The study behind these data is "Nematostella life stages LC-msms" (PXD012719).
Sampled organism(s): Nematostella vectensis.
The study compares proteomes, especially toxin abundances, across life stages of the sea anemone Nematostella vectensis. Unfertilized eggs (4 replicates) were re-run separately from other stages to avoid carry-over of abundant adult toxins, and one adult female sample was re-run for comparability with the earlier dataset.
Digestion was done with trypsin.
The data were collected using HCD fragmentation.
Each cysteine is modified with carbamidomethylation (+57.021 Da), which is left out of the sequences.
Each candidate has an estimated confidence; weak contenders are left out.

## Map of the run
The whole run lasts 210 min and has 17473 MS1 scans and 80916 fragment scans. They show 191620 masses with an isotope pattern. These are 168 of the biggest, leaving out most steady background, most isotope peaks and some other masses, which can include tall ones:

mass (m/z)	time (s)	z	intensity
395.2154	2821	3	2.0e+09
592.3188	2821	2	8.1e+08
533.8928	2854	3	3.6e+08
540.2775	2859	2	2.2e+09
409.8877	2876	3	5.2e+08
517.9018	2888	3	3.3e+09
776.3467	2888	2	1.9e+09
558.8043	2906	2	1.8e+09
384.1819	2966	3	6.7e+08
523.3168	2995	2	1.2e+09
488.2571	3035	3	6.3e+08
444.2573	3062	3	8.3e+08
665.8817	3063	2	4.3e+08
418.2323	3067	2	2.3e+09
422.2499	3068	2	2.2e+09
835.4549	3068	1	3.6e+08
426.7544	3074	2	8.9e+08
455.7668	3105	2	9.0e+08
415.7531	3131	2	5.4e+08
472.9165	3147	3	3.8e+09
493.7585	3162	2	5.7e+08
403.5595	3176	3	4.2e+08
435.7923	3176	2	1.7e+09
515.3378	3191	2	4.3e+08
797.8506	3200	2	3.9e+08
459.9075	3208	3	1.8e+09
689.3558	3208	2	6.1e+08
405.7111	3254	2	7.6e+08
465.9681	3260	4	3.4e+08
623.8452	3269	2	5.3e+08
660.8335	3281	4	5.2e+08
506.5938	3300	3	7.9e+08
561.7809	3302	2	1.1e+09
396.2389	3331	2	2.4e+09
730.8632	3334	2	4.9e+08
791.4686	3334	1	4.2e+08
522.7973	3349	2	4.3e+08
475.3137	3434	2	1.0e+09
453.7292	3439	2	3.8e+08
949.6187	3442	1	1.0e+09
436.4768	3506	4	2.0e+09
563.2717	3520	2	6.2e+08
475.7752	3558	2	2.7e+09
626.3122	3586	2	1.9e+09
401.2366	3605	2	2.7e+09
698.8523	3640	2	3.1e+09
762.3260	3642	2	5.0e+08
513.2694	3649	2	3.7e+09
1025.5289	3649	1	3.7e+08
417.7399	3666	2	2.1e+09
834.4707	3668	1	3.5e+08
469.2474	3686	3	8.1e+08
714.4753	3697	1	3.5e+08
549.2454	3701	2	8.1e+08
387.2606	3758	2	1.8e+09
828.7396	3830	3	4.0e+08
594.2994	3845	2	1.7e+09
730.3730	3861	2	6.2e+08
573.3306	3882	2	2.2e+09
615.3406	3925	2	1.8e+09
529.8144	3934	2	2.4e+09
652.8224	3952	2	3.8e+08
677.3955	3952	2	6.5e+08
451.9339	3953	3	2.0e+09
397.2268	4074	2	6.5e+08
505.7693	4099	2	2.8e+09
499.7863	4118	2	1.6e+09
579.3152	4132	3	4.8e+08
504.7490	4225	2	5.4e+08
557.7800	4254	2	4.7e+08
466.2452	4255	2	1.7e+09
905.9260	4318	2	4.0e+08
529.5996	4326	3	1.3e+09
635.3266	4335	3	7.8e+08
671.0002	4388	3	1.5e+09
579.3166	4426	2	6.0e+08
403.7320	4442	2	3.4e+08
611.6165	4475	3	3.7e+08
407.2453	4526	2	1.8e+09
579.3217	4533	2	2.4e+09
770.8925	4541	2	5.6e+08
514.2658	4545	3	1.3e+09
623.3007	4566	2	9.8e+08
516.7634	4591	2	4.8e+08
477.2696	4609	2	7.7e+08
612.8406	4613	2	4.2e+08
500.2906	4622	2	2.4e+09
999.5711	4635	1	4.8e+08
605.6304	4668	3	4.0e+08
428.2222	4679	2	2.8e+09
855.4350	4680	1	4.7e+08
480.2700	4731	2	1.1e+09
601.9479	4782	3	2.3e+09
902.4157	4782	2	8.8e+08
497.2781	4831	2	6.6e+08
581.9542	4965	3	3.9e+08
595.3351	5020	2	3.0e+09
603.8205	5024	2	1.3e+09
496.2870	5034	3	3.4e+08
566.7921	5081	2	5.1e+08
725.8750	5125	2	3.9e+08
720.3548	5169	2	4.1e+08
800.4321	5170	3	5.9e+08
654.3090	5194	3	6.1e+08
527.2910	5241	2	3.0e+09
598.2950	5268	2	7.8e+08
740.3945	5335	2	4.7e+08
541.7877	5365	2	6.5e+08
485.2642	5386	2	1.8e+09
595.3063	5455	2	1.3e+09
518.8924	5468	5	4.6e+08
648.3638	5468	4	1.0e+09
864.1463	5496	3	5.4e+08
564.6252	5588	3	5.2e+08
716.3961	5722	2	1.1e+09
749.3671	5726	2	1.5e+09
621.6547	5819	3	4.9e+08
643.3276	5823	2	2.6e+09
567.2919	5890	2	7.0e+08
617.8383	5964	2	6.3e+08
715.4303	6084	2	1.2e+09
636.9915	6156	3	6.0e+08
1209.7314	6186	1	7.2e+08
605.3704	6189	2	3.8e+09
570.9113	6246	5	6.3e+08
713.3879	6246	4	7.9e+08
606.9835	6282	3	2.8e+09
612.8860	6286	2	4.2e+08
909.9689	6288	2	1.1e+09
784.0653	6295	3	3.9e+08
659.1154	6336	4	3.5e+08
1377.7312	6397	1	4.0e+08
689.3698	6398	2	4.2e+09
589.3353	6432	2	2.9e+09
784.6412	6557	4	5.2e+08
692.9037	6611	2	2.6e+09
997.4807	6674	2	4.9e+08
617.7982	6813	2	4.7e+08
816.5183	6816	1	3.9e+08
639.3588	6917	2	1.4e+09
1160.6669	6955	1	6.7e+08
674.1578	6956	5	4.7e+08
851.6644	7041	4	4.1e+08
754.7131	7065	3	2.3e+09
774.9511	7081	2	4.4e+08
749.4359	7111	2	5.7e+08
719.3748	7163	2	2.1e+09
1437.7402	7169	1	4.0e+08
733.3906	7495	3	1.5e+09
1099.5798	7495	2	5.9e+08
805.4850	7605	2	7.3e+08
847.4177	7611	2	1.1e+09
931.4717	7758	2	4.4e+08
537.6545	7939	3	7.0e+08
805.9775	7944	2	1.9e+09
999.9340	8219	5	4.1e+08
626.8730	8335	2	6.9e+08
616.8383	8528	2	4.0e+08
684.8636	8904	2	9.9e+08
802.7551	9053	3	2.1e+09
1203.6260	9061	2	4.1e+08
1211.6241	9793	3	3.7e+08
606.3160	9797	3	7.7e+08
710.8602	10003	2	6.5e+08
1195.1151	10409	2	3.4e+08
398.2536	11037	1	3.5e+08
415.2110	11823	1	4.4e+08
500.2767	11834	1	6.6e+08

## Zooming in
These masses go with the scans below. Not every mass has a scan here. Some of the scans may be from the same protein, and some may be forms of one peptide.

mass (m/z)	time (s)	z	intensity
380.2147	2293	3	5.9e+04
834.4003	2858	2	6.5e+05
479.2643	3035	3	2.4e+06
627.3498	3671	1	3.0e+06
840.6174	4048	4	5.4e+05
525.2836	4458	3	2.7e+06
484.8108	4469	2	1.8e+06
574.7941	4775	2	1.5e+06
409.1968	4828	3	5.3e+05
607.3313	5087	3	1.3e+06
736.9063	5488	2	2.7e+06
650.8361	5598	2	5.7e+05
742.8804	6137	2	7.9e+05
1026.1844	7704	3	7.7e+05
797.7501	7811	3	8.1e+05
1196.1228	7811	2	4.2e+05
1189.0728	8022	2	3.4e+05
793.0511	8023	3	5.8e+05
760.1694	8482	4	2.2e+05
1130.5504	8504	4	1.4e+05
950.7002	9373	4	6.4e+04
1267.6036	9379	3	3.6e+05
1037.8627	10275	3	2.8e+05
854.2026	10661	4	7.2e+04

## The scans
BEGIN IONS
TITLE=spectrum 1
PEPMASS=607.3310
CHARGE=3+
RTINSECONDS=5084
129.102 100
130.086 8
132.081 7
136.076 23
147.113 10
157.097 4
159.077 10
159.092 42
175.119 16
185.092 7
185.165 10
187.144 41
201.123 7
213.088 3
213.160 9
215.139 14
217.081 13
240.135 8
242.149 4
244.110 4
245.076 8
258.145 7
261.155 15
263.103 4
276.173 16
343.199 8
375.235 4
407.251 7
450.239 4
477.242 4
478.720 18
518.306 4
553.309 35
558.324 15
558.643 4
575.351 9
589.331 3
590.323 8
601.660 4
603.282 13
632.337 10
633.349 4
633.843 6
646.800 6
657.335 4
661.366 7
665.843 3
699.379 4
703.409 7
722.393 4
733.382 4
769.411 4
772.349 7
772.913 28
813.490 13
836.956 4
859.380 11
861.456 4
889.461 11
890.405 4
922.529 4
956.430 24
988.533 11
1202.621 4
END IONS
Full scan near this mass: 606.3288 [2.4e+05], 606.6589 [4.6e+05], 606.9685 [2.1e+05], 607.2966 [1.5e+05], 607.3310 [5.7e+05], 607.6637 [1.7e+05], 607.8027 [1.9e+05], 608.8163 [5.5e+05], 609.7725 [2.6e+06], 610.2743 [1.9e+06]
Annotated peaks: 129.102 [y1-H2O], 130.086 [y1-NH3], 147.113 [y1], 261.155 [y2], 276.173 [b2], 601.660 [precursor-NH3+++], 657.335 [y11-NH3++], 665.843 [y11++], 722.393 [y12++], 733.382 [b6], 772.913 [y13++], 836.956 [y14++], 889.461 [y7], 988.533 [y8], 1202.621 [y10]
Top hit: FKTLQDVVEKEIENK [99%]
Source protein: Glycolipid transfer protein domain-containing protein (NEMVEDRAFT_v1g166581, A7S549)

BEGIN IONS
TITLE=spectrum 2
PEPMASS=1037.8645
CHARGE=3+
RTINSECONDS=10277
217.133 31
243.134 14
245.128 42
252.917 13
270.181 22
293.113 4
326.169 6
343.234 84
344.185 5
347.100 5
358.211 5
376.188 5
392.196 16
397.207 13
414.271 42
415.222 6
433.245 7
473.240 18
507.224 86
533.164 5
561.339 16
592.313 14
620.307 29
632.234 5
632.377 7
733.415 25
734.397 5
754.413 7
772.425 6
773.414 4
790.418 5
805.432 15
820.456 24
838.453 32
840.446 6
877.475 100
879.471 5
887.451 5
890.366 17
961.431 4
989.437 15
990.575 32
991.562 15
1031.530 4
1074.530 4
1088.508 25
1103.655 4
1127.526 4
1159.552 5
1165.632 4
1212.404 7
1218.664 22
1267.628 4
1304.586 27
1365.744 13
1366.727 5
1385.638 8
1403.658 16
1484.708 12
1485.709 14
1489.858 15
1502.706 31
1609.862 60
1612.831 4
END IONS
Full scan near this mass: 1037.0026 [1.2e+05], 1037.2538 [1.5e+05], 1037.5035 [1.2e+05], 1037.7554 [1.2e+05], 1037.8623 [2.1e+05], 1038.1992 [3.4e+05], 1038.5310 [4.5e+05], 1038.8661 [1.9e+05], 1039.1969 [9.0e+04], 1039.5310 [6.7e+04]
Annotated peaks: 217.133 [internal-PF-CO], 243.134 [b2], 245.128 [internal-PF], 326.169 [b3-H2O], 343.234 [y3], 344.185 [b3], 347.100 [internal-DAC], 358.211 [y7-H2O++], 376.188 [internal-FLD], 392.196 [internal-PFF], 397.207 [b4-H2O], 414.271 [y4], 415.222 [b4], 473.240 [internal-PFLD], 507.224 [internal-PFFD], 561.339 [y5], 620.307 [internal-PFFDL], 632.377 [y6], 733.415 [y7], 754.413 [b7-H2O], 772.425 [b7], 805.432 [y15++], 820.456 [y8], 877.475 [y9], 887.451 [b8], 990.575 [y10], 1103.655 [y11], 1218.664 [y12], 1304.586 [b12], 1365.744 [y13], 1385.638 [b13-H2O], 1403.658 [b13], 1484.708 [b14-H2O], 1485.709 [b14-H2O isotope], 1502.706 [b14], 1609.862 [y15]
Top hit: IETAPFLDACGEVVPFFDLLGSTAFAPVK [99%]
Source protein: Glycolipid transfer protein domain-containing protein (NEMVEDRAFT_v1g166581, A7S549)

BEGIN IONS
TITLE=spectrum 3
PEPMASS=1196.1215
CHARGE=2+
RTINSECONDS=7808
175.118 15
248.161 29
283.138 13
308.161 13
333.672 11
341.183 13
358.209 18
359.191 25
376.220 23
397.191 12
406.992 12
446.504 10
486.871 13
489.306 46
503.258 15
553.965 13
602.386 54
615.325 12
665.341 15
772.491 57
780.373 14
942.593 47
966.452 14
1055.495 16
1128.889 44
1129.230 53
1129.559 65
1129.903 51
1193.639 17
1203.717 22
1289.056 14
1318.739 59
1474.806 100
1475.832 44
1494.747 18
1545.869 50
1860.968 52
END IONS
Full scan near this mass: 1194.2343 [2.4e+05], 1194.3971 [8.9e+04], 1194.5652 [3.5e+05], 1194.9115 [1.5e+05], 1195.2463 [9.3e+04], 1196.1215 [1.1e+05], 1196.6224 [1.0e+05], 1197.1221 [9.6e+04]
Annotated peaks: 248.161 [y2], 358.209 [y3-H2O], 359.191 [y3-NH3], 376.220 [y3], 489.306 [y4], 602.386 [y5], 772.491 [y7], 942.593 [y9], 1055.495 [b11-H2O], 1203.717 [y11], 1318.739 [y12], 1474.806 [y14], 1545.869 [y15], 1860.968 [y18]
Top hit: GLTCVSNNAGVDNFGLGLLLQTK [99%]
Source protein: Succinyl-CoA:3-ketoacid-coenzyme A transferase (NEMVEDRAFT_v1g180278, A7RNT1)

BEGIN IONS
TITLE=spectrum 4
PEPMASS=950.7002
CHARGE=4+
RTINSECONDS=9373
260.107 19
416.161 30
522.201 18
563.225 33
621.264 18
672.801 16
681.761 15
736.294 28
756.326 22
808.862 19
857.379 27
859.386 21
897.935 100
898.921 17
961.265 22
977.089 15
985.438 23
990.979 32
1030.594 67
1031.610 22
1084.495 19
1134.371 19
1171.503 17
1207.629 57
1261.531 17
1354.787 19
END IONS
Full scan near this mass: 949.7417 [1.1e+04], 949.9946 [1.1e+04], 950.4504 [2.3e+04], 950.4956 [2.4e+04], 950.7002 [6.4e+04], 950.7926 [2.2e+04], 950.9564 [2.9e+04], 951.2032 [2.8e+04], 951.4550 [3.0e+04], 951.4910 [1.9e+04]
Annotated peaks: 260.107 [b2], 522.201 [b4], 621.264 [b5], 736.294 [b6], 756.326 [y7], 857.379 [y8], 897.935 [y17++], 985.438 [y9], 990.979 [y18++], 1084.495 [y10], 1261.531 [b11]
Top hit: CVFDVDPEEGLTLTELWPGVSIQEVQTSTGCGFK with an M+1 precursor [90%]
Source protein: Succinyl-CoA:3-ketoacid-coenzyme A transferase (NEMVEDRAFT_v1g180278, A7RNT1)

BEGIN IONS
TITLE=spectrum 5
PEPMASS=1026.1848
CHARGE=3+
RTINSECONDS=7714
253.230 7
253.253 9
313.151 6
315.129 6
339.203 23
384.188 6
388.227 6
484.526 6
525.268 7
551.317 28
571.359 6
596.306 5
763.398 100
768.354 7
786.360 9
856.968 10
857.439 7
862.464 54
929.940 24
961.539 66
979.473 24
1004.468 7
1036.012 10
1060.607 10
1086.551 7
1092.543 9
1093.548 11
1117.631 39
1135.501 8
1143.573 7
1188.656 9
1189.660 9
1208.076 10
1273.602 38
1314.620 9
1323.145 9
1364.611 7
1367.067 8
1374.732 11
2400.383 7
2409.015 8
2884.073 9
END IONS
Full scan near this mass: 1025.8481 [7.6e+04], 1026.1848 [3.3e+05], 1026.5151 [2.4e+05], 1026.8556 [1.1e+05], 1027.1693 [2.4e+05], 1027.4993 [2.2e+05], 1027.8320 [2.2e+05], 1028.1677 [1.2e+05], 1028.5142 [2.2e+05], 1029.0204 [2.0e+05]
Annotated peaks: 313.151 [internal-PNT], 315.129 [internal-QGE], 339.203 [internal-PIQ], 384.188 [internal-PNTA], 525.268 [internal-PIQGE], 551.317 [y5], 596.306 [internal-PIQGEA], 763.398 [y7], 768.354 [b8-H2O], 786.360 [b8], 856.968 [y17++], 862.464 [y8], 961.539 [y9], 1004.468 [b10], 1060.607 [y10], 1117.631 [y11], 1135.501 [b11], 1188.656 [y12], 1189.660 [y12 isotope], 1374.732 [y14]
Top hit: SISDPNTAAFMVEPIQGEAGVVVPDAGYLK with an M+1 precursor [90%]
Source protein: Ornithine aminotransferase (NEMVEDRAFT_v1g159041, A7RIC3)

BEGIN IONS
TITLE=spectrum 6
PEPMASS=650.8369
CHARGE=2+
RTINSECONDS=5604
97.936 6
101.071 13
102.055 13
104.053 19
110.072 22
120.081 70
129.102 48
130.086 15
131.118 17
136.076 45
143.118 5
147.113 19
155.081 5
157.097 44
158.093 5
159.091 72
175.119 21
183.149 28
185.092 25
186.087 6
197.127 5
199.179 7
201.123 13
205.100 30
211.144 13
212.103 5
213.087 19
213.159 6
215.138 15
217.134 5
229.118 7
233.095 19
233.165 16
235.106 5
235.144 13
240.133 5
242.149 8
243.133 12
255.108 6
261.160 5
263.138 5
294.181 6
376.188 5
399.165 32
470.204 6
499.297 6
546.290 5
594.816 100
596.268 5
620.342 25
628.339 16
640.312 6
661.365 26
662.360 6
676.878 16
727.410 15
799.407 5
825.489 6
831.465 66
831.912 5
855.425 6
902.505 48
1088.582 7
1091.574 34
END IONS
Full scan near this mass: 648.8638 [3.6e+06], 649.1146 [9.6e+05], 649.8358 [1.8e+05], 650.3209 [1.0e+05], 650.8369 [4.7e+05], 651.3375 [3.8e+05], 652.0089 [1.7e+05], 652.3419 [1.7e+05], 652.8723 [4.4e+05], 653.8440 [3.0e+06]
Annotated peaks: 158.093 [y1-NH3], 159.091 [immonium W], 175.119 [y1], 185.092 [a2], 213.087 [b2], 242.149 [internal-AGL], 399.165 [b3], 470.204 [b4], 640.312 [b6], 661.365 [y6], 831.465 [y8], 902.505 [y9], 1088.582 [y10]
Top hit: DPWAGLANTSIR [90%]
Source protein: Eukaryotic translation initiation factor 4 gamma 2 (NEMVEDRAFT_v1g218869, A7SX49)

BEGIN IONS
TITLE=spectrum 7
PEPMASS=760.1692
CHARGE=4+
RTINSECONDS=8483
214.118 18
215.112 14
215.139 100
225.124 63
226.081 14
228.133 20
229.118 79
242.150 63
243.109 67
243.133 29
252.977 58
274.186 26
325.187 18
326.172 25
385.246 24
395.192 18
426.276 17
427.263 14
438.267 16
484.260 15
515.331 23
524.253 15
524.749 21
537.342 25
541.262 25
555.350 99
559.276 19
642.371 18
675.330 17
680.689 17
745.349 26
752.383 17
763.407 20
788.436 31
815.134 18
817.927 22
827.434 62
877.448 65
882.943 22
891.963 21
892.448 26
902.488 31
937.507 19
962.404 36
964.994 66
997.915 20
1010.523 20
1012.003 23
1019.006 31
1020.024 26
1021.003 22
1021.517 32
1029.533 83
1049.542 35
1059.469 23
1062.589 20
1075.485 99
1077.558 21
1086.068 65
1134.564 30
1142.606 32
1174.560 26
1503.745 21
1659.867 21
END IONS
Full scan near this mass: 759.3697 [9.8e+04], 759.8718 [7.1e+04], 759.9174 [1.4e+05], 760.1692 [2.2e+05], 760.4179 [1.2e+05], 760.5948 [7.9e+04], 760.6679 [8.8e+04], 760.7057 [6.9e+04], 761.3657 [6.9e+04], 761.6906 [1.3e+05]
Annotated peaks: 242.150 [b3], 325.187 [b4-H2O], 385.246 [internal-ATLV], 438.267 [b5-H2O], 537.342 [b6-H2O], 555.350 [b6], 827.434 [y15++], 882.943 [y16-NH3++], 964.994 [y17++], 1021.003 [y18-NH3++], 1029.533 [y18++], 1077.558 [y19-NH3++], 1086.068 [y19++], 1142.606 [b21++]
Top hit: GLATLVAQLLQ[+0.9840]FQEDNFGHTVAKPPLTK [40%]; GLATLVAQLLQFQEDNFGHTVAKPPLTK with an M+1 precursor [35%]; GLATLVAQLLQFQEDN[+0.9840]FGHTVAKPPLTK [5%]; GLATLVAQLLQFQ[+0.9840]EDNFGHTVAKPPLTK [5%]
Source protein: SWI/SNF complex subunit SMARCC2 (NEMVEDRAFT_v1g30373, A7RGR1)

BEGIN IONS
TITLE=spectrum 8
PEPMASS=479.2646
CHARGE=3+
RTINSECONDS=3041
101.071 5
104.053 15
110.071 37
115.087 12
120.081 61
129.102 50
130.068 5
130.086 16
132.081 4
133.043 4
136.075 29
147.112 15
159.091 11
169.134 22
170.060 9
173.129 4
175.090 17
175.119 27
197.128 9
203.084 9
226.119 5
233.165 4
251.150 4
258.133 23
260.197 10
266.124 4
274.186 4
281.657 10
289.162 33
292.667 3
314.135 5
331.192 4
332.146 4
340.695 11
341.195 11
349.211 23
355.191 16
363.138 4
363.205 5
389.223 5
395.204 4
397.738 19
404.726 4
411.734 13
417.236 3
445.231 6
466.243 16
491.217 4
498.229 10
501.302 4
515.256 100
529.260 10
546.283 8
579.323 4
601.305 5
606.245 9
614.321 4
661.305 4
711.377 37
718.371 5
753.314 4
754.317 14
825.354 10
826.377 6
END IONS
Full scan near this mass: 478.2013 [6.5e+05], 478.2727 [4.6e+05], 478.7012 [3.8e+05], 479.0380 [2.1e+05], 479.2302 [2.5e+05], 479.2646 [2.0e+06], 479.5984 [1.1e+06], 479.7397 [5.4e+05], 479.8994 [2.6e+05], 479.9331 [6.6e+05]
Annotated peaks: 101.071 [immonium Q], 110.071 [immonium H], 120.081 [immonium F], 169.134 [internal-PV-CO], 175.119 [y1], 197.128 [internal-PV], 258.133 [y4++], 266.124 [internal-HQ], 289.162 [y2], 363.205 [b6++], 411.734 [b7++], 498.229 [y4-NH3], 515.256 [y4], 614.321 [y5], 711.377 [y6]
Top hit: AKHQFLPVPENR [90%]
Source protein: Glycolipid transfer protein domain-containing protein (NEMVEDRAFT_v1g166581, A7S549)

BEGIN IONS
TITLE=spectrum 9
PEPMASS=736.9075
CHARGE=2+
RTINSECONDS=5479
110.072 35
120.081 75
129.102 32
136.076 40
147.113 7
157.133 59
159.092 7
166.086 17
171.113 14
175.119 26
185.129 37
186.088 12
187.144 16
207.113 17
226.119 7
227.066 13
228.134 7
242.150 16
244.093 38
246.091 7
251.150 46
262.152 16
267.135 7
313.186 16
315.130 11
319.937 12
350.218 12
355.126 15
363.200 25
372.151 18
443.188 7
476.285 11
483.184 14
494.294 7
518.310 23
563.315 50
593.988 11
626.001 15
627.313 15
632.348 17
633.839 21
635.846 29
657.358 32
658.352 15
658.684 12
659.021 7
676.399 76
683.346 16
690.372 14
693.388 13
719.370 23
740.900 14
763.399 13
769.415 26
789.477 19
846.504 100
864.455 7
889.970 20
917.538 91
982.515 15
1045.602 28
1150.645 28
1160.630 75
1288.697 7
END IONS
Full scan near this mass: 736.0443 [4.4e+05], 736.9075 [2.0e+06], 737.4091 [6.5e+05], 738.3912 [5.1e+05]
Annotated peaks: 157.133 [a2], 171.113 [internal-GI], 175.119 [y1], 185.129 [b2], 242.150 [internal-LQ], 244.093 [internal-QD], 262.152 [y2], 313.186 [b3], 315.130 [internal-DQA], 363.200 [y3], 372.151 [internal-QDQ], 443.188 [internal-QDQA], 476.285 [y4], 563.315 [y5], 627.313 [b6], 635.846 [y12-H2O++], 676.399 [y6], 789.477 [y7], 846.504 [y8], 917.538 [y9], 1045.602 [y10], 1160.630 [y11], 1288.697 [y12]
Top hit: ALQDQAGILSLTSR [99%]
Source protein: Ornithine aminotransferase (NEMVEDRAFT_v1g159041, A7RIC3)

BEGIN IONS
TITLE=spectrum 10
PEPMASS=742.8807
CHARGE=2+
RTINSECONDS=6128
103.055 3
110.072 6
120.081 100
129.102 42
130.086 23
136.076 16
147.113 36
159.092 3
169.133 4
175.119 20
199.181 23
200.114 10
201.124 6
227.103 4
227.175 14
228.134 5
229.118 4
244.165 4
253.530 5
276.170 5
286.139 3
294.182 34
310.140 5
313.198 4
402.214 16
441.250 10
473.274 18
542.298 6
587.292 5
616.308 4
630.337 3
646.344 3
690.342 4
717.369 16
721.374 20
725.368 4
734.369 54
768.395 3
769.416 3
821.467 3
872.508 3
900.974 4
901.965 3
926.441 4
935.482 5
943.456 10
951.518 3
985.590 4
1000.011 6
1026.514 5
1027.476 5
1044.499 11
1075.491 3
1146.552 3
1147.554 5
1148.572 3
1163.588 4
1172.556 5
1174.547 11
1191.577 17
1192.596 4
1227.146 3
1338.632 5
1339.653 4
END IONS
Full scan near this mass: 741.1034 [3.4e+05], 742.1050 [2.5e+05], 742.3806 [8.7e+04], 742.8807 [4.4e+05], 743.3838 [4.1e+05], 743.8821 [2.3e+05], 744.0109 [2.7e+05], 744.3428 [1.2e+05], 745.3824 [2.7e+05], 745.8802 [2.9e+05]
Annotated peaks: -
Top hit: no confident match

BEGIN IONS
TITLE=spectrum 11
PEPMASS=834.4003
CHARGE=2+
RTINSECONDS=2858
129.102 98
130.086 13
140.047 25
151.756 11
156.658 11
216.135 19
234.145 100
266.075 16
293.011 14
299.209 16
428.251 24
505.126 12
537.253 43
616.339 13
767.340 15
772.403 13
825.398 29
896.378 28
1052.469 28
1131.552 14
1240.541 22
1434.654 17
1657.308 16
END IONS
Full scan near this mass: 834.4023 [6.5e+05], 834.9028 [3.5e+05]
Annotated peaks: 129.102 [y1-H2O], 130.086 [y1-NH3], 216.135 [y2-H2O], 234.145 [y2], 299.209 [b3], 428.251 [b4], 537.253 [y5], 616.339 [b6], 767.340 [y7], 825.398 [precursor-H2O++], 896.378 [y8], 1052.469 [y10], 1131.552 [b11], 1240.541 [y12], 1434.654 [b14]
Top hit: KGIESTGVETESTDSK [90%]
Source protein: Uncharacterized protein (NEMVEDRAFT_v1g242829, A7S4P3)

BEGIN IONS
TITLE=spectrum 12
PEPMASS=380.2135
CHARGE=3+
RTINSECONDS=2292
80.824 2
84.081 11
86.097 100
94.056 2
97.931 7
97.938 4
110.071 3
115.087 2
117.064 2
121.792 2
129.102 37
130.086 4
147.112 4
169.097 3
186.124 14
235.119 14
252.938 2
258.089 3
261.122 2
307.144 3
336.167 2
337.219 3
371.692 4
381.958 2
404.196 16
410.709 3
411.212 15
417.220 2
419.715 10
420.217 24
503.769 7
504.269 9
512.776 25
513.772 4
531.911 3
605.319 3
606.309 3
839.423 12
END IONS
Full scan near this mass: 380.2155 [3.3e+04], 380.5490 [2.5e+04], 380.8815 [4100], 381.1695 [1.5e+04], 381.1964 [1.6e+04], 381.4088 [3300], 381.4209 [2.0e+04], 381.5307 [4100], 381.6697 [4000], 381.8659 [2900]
Annotated peaks: -
Top hit: unassigned

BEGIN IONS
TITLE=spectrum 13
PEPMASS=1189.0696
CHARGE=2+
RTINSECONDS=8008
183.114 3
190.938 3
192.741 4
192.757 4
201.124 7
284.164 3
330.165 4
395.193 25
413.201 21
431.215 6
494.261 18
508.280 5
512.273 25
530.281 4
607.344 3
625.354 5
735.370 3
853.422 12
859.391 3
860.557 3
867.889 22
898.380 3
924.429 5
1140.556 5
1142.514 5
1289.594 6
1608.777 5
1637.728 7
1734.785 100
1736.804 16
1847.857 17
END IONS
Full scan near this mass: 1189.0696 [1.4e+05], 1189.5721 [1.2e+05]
Annotated peaks: 183.114 [internal-TV-H2O], 201.124 [internal-TV], 330.165 [b3], 413.201 [b4-H2O], 431.215 [b4], 512.273 [b5-H2O], 530.281 [b5], 625.354 [b6-H2O], 853.422 [y7], 859.391 [y16-NH3++], 867.889 [y16++], 924.429 [y17++], 1142.514 [y10], 1289.594 [y11], 1637.728 [y15], 1734.785 [y16], 1847.857 [y17]
Top hit: ETVTVLPGGSFFSSDESFAMIR [90%]
Source protein: Succinyl-CoA:3-ketoacid-coenzyme A transferase (NEMVEDRAFT_v1g180278, A7RNT1)

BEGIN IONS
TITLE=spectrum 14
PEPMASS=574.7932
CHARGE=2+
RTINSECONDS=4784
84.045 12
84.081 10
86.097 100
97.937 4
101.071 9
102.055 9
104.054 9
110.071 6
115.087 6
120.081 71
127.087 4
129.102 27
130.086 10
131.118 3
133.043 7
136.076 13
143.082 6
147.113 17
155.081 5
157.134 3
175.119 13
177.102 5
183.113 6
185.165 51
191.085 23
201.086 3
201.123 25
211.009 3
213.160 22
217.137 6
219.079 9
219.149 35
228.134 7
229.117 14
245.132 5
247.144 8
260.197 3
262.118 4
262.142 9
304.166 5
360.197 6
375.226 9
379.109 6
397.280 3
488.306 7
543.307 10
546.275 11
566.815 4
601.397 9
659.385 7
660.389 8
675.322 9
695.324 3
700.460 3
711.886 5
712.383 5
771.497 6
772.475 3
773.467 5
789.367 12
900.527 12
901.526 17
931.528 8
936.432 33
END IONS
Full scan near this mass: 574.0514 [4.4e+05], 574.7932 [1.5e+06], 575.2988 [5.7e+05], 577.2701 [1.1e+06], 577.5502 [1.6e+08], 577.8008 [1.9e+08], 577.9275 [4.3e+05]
Annotated peaks: 84.045 [immonium E-H2O], 86.097 [immonium L/I], 102.055 [immonium E], 120.081 [immonium F], 175.119 [y1], 185.165 [a2], 213.160 [b2], 219.149 [internal-VF-CO], 247.144 [internal-VF], 262.118 [internal-FN], 360.197 [y3], 546.275 [y4], 675.322 [y5], 789.367 [y6], 936.432 [y7]
Top hit: IVFNEWNAR [90%]
Source protein: Uncharacterized protein (NEMVEDRAFT_v1g242083, A7S0Z5)

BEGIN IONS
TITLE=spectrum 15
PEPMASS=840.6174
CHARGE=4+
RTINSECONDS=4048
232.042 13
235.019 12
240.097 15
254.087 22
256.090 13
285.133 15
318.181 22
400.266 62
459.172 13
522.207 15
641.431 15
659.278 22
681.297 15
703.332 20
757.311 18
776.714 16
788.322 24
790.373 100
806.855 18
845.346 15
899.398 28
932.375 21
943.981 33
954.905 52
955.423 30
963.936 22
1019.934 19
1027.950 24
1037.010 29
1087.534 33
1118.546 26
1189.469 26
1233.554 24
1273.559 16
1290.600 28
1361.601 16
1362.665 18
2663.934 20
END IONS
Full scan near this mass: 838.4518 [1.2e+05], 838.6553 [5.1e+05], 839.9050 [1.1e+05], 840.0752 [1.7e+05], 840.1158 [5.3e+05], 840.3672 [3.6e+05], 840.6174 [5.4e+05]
Annotated peaks: 285.133 [b2], 400.266 [y3], 522.207 [b10-H2O++], 659.278 [b6], 788.322 [b7], 806.855 [y13++], 845.346 [b8], 899.398 [y16++], 932.375 [b9], 954.905 [y17-NH3++], 1027.950 [y18++], 1189.469 [b11]
Top hit: HFSEASEGSEQLEQGGAVMCDKDFDSDKPR with an M+3 precursor [90%]
Source protein: Uncharacterized protein (NEMVEDRAFT_v1g242829, A7S4P3)

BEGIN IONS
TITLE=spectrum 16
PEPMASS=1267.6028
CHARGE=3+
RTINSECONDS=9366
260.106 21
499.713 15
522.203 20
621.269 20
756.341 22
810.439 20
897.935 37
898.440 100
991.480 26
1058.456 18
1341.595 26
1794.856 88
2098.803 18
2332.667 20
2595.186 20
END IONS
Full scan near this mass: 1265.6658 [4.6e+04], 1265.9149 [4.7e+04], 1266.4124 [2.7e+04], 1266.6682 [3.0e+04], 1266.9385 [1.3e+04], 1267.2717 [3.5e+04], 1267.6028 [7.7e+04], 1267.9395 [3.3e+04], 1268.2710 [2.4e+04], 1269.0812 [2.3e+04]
Annotated peaks: 260.106 [b2], 522.203 [b4], 621.269 [b5], 756.341 [y7], 897.935 [y17++], 898.440 [y17++ isotope], 1341.595 [y12], 1794.856 [y17]
Top hit: CVFDVDPEEGLTLTELWPGVSIQEVQTSTGCGFK with an M+2 precursor [60%]; another sequence or form [40%]
Source protein: Succinyl-CoA:3-ketoacid-coenzyme A transferase (NEMVEDRAFT_v1g180278, A7RNT1), if the peptide is right

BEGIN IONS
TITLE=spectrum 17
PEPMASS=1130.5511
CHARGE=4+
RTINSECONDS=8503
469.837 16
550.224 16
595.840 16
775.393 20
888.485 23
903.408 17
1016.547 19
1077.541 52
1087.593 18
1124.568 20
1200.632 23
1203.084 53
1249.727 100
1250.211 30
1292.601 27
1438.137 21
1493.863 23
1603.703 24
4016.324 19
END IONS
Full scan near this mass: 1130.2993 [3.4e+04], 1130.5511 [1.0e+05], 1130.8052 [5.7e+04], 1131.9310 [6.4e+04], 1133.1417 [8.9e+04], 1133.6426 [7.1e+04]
Annotated peaks: 775.393 [y7], 888.485 [y8], 1016.547 [y9], 1200.632 [y22++], 1438.137 [b25++]
Top hit: YWTFHDRDVAPEGETLAETNANLDEITDLALQLQNETGVK with an M+2 precursor [55%]; another sequence or form [45%]
Source protein: Xylose isomerase (NEMVEDRAFT_v1g229384, A7S4Q7), if the peptide is right

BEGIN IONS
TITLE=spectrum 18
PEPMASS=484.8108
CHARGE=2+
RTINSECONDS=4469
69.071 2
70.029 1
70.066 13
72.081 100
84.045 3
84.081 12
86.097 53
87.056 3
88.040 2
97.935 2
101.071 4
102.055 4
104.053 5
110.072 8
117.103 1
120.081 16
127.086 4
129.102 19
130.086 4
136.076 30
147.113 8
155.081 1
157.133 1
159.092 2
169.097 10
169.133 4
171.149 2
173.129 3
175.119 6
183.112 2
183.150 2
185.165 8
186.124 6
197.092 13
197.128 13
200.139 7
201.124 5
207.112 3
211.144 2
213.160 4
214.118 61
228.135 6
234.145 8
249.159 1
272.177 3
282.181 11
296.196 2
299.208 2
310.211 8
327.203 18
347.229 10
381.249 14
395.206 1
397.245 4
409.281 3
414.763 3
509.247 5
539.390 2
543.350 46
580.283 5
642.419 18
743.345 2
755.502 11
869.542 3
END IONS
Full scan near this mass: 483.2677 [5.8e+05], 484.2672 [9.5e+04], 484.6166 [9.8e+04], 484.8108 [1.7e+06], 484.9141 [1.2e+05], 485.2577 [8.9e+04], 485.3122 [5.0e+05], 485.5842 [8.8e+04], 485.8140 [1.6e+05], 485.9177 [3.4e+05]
Annotated peaks: 70.066 [immonium P], 72.081 [immonium V], 84.081 [immonium K-NH3], 86.097 [immonium L/I], 87.056 [immonium N], 129.102 [y1-H2O], 130.086 [y1-NH3], 147.113 [y1], 169.133 [internal-VP-CO], 173.129 [internal-IS-CO], 183.112 [internal-IS-H2O], 185.165 [internal-IV-CO], 186.124 [a2], 197.092 [b2-NH3], 197.128 [internal-VP], 200.139 [internal-NI-CO], 201.124 [internal-IS], 213.160 [internal-IV], 214.118 [b2], 228.135 [internal-NI], 234.145 [y2], 272.177 [y5++], 296.196 [internal-VPV], 299.208 [a3], 310.211 [internal-IVP], 327.203 [b3], 347.229 [y3], 397.245 [internal-PVIS], 409.281 [internal-IVPV], 543.350 [y5], 642.419 [y6], 755.502 [y7], 869.542 [y8]
Top hit: VNIVPVISK [99%]
Source protein: Septin (NEMVEDRAFT_v1g172695, A7SP25)
Looks chimeric with: VKVIVVAYANYGR/3 at m/z 484.62, with 175.119 [y1], 395.206 [y3], 509.247 [y4], 539.390 [b5], 580.283 [y5], 743.345 [y6]

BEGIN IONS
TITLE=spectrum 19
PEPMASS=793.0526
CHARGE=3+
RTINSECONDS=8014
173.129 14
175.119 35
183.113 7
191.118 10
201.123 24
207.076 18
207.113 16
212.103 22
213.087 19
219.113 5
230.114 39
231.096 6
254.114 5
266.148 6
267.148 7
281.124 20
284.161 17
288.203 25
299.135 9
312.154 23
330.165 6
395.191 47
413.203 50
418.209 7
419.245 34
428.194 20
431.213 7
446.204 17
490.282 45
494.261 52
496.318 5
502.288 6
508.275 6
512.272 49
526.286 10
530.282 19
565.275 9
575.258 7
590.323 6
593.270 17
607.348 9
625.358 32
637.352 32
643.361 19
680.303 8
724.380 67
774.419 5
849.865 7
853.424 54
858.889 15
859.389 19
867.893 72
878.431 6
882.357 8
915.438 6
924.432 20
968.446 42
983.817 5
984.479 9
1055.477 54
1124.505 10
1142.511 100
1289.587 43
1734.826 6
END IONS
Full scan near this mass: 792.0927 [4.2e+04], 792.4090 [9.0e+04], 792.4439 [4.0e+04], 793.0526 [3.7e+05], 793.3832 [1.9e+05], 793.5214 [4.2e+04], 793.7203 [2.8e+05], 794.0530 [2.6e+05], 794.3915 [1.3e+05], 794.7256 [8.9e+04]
Same neutral mass as scan 13, at another charge and at about the same time. The peaks in common include that scan's b3, b4, b5, y7, y10, y11, y16++ and y17++.
Annotated peaks: 173.129 [internal-TV-CO], 175.119 [y1], 183.113 [internal-TV-H2O], 191.118 [internal-FA-CO], 201.123 [internal-TV], 212.103 [internal-PGG], 213.087 [b2-H2O], 219.113 [internal-FA], 231.096 [b2], 288.203 [y2], 299.135 [internal-PGGS], 312.154 [b3-H2O], 330.165 [b3], 413.203 [b4-H2O], 418.209 [y7-H2O++], 419.245 [y3], 431.213 [b4], 446.204 [internal-PGGSF], 490.282 [y4], 502.288 [a5], 512.272 [b5-H2O], 530.282 [b5], 593.270 [internal-PGGSFF], 625.358 [b6-H2O], 637.352 [y5], 643.361 [b6], 724.380 [y6], 853.424 [y7], 858.889 [y16-H2O++], 859.389 [y16-NH3++], 867.893 [y16++], 915.438 [y17-H2O++], 924.432 [y17++], 968.446 [y8], 1055.477 [y9], 1124.505 [y10-H2O], 1142.511 [y10], 1289.587 [y11]
Top hit: ETVTVLPGGSFFSSDESFAMIR [99%]
Source protein: Succinyl-CoA:3-ketoacid-coenzyme A transferase (NEMVEDRAFT_v1g180278, A7RNT1)

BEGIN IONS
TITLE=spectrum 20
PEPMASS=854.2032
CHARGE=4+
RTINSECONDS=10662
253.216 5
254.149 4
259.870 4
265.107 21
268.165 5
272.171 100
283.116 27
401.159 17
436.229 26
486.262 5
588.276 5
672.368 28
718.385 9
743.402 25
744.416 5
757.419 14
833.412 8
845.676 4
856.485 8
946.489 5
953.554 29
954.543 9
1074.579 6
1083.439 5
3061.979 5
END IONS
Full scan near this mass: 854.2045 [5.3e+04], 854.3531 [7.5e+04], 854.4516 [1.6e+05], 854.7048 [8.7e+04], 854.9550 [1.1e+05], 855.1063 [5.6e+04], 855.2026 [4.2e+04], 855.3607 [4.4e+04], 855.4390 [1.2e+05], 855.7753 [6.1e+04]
Annotated peaks: 268.165 [b3], 272.171 [y2], 486.262 [y4], 588.276 [internal-PFSQQ], 672.368 [y6], 743.402 [y7], 757.419 [b7], 856.485 [y8], 953.554 [b9], 1074.579 [y10]
Top hit: LGPLTFQPVPFSQQGNPIMSTVAFLASVVDPR [90%]
Source protein: SWI/SNF complex subunit SMARCC2 (NEMVEDRAFT_v1g30373, A7RGR1)

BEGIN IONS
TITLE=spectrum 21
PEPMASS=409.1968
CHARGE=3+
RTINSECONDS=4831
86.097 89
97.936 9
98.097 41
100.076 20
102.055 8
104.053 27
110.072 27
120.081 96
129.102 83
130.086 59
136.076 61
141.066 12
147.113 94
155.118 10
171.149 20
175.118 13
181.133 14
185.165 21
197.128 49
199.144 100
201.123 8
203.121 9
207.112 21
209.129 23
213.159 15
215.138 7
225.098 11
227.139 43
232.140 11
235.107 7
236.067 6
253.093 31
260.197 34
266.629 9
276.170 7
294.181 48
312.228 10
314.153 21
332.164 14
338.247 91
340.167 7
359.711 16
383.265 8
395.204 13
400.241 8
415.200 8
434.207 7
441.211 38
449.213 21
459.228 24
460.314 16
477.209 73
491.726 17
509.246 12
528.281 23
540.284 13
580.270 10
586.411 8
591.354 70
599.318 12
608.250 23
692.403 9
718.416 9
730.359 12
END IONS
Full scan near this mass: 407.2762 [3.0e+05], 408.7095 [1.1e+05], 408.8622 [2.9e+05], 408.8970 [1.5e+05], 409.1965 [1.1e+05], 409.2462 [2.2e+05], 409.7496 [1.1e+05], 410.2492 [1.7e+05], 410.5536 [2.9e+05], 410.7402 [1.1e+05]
Annotated peaks: 86.097 [immonium L/I], 102.055 [a1], 104.053 [immonium M], 110.072 [immonium H], 120.081 [immonium F], 129.102 [y1-H2O], 130.086 [y1-NH3], 147.113 [y1], 215.138 [a2], 276.170 [y2-H2O], 294.181 [y2], 434.207 [y7++], 477.209 [b4-H2O], 491.726 [y8++], 528.281 [y4], 599.318 [y5], 608.250 [b5-H2O], 730.359 [y6]
Top hit: ELDHMASFFK with an M+1 precursor [99%]
Source protein: Xylose isomerase (NEMVEDRAFT_v1g229384, A7S4Q7)

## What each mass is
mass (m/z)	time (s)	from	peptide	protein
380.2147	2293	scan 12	unassigned	-
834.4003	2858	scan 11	KGIESTGVETESTDSK	Uncharacterized protein (A7S4P3)
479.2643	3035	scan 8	AKHQFLPVPENR	Glycolipid transfer protein domain-containing protein (A7S549)
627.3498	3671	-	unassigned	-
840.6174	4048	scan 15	HFSEASEGSEQLEQGGAVMCDKDFDSDKPR with an M+3 precursor	Uncharacterized protein (A7S4P3)
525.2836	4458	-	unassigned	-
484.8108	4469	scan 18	VNIVPVISK	Septin (A7SP25)
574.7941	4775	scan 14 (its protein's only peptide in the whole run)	IVFNEWNAR	Uncharacterized protein (A7S0Z5) (rests on one peptide)
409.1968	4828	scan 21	ELDHMASFFK with an M+1 precursor	Xylose isomerase (A7S4Q7)
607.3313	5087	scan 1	FKTLQDVVEKEIENK	Glycolipid transfer protein domain-containing protein (A7S549)
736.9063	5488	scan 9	ALQDQAGILSLTSR	Ornithine aminotransferase (A7RIC3)
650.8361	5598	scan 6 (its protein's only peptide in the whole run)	DPWAGLANTSIR	Eukaryotic translation initiation factor 4 gamma 2 (A7SX49) (rests on one peptide)
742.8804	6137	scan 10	unassigned	-
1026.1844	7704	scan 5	SISDPNTAAFMVEPIQGEAGVVVPDAGYLK with an M+1 precursor	Ornithine aminotransferase (A7RIC3)
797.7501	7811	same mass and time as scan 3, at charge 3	GLTCVSNNAGVDNFGLGLLLQTK	Succinyl-CoA:3-ketoacid-coenzyme A transferase (A7RNT1)
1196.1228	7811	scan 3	GLTCVSNNAGVDNFGLGLLLQTK	Succinyl-CoA:3-ketoacid-coenzyme A transferase (A7RNT1)
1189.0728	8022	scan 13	ETVTVLPGGSFFSSDESFAMIR	Succinyl-CoA:3-ketoacid-coenzyme A transferase (A7RNT1)
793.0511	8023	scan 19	ETVTVLPGGSFFSSDESFAMIR	Succinyl-CoA:3-ketoacid-coenzyme A transferase (A7RNT1)
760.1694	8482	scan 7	GLATLVAQLLQ[+0.9840]FQEDNFGHTVAKPPLTK (modification uncertain)	SWI/SNF complex subunit SMARCC2 (A7RGR1)
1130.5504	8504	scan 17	YWTFHDRDVAPEGETLAETNANLDEITDLALQLQNETGVK with an M+2 precursor (uncertain)	Xylose isomerase (A7S4Q7), if the peptide is right
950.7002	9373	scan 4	CVFDVDPEEGLTLTELWPGVSIQEVQTSTGCGFK with an M+1 precursor	Succinyl-CoA:3-ketoacid-coenzyme A transferase (A7RNT1)
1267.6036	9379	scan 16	CVFDVDPEEGLTLTELWPGVSIQEVQTSTGCGFK with an M+2 precursor (uncertain)	Succinyl-CoA:3-ketoacid-coenzyme A transferase (A7RNT1), if the peptide is right
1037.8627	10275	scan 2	IETAPFLDACGEVVPFFDLLGSTAFAPVK	Glycolipid transfer protein domain-containing protein (A7S549)
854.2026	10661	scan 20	LGPLTFQPVPFSQQGNPIMSTVAFLASVVDPR	SWI/SNF complex subunit SMARCC2 (A7RGR1)

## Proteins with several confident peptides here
- Scans 1, 2 and 8: 3 peptides of Glycolipid transfer protein domain-containing protein (NEMVEDRAFT_v1g166581, A7S549). These scans cover residues 7-18, 20-48 and 69-83 of its 203 residues.
- Scans 3, 4, 13 and 19: 3 peptides of Succinyl-CoA:3-ketoacid-coenzyme A transferase (NEMVEDRAFT_v1g180278, A7RNT1). These scans cover residues 84-106, 369-390 and 473-506 of its 523 residues. Scan 16 may belong here too.
- Scans 5 and 9: 2 peptides of Ornithine aminotransferase (NEMVEDRAFT_v1g159041, A7RIC3). These scans cover residues 91-104 and 209-238 of its 431 residues.
- Scans 7 and 20: 2 peptides of SWI/SNF complex subunit SMARCC2 (NEMVEDRAFT_v1g30373, A7RGR1). These scans cover residues 48-75 and 663-694 of its 961 residues.
- Scans 11 and 15: 2 peptides of Uncharacterized protein (NEMVEDRAFT_v1g242829, A7S4P3). These scans cover residues 265-280 and 431-460 of its 855 residues.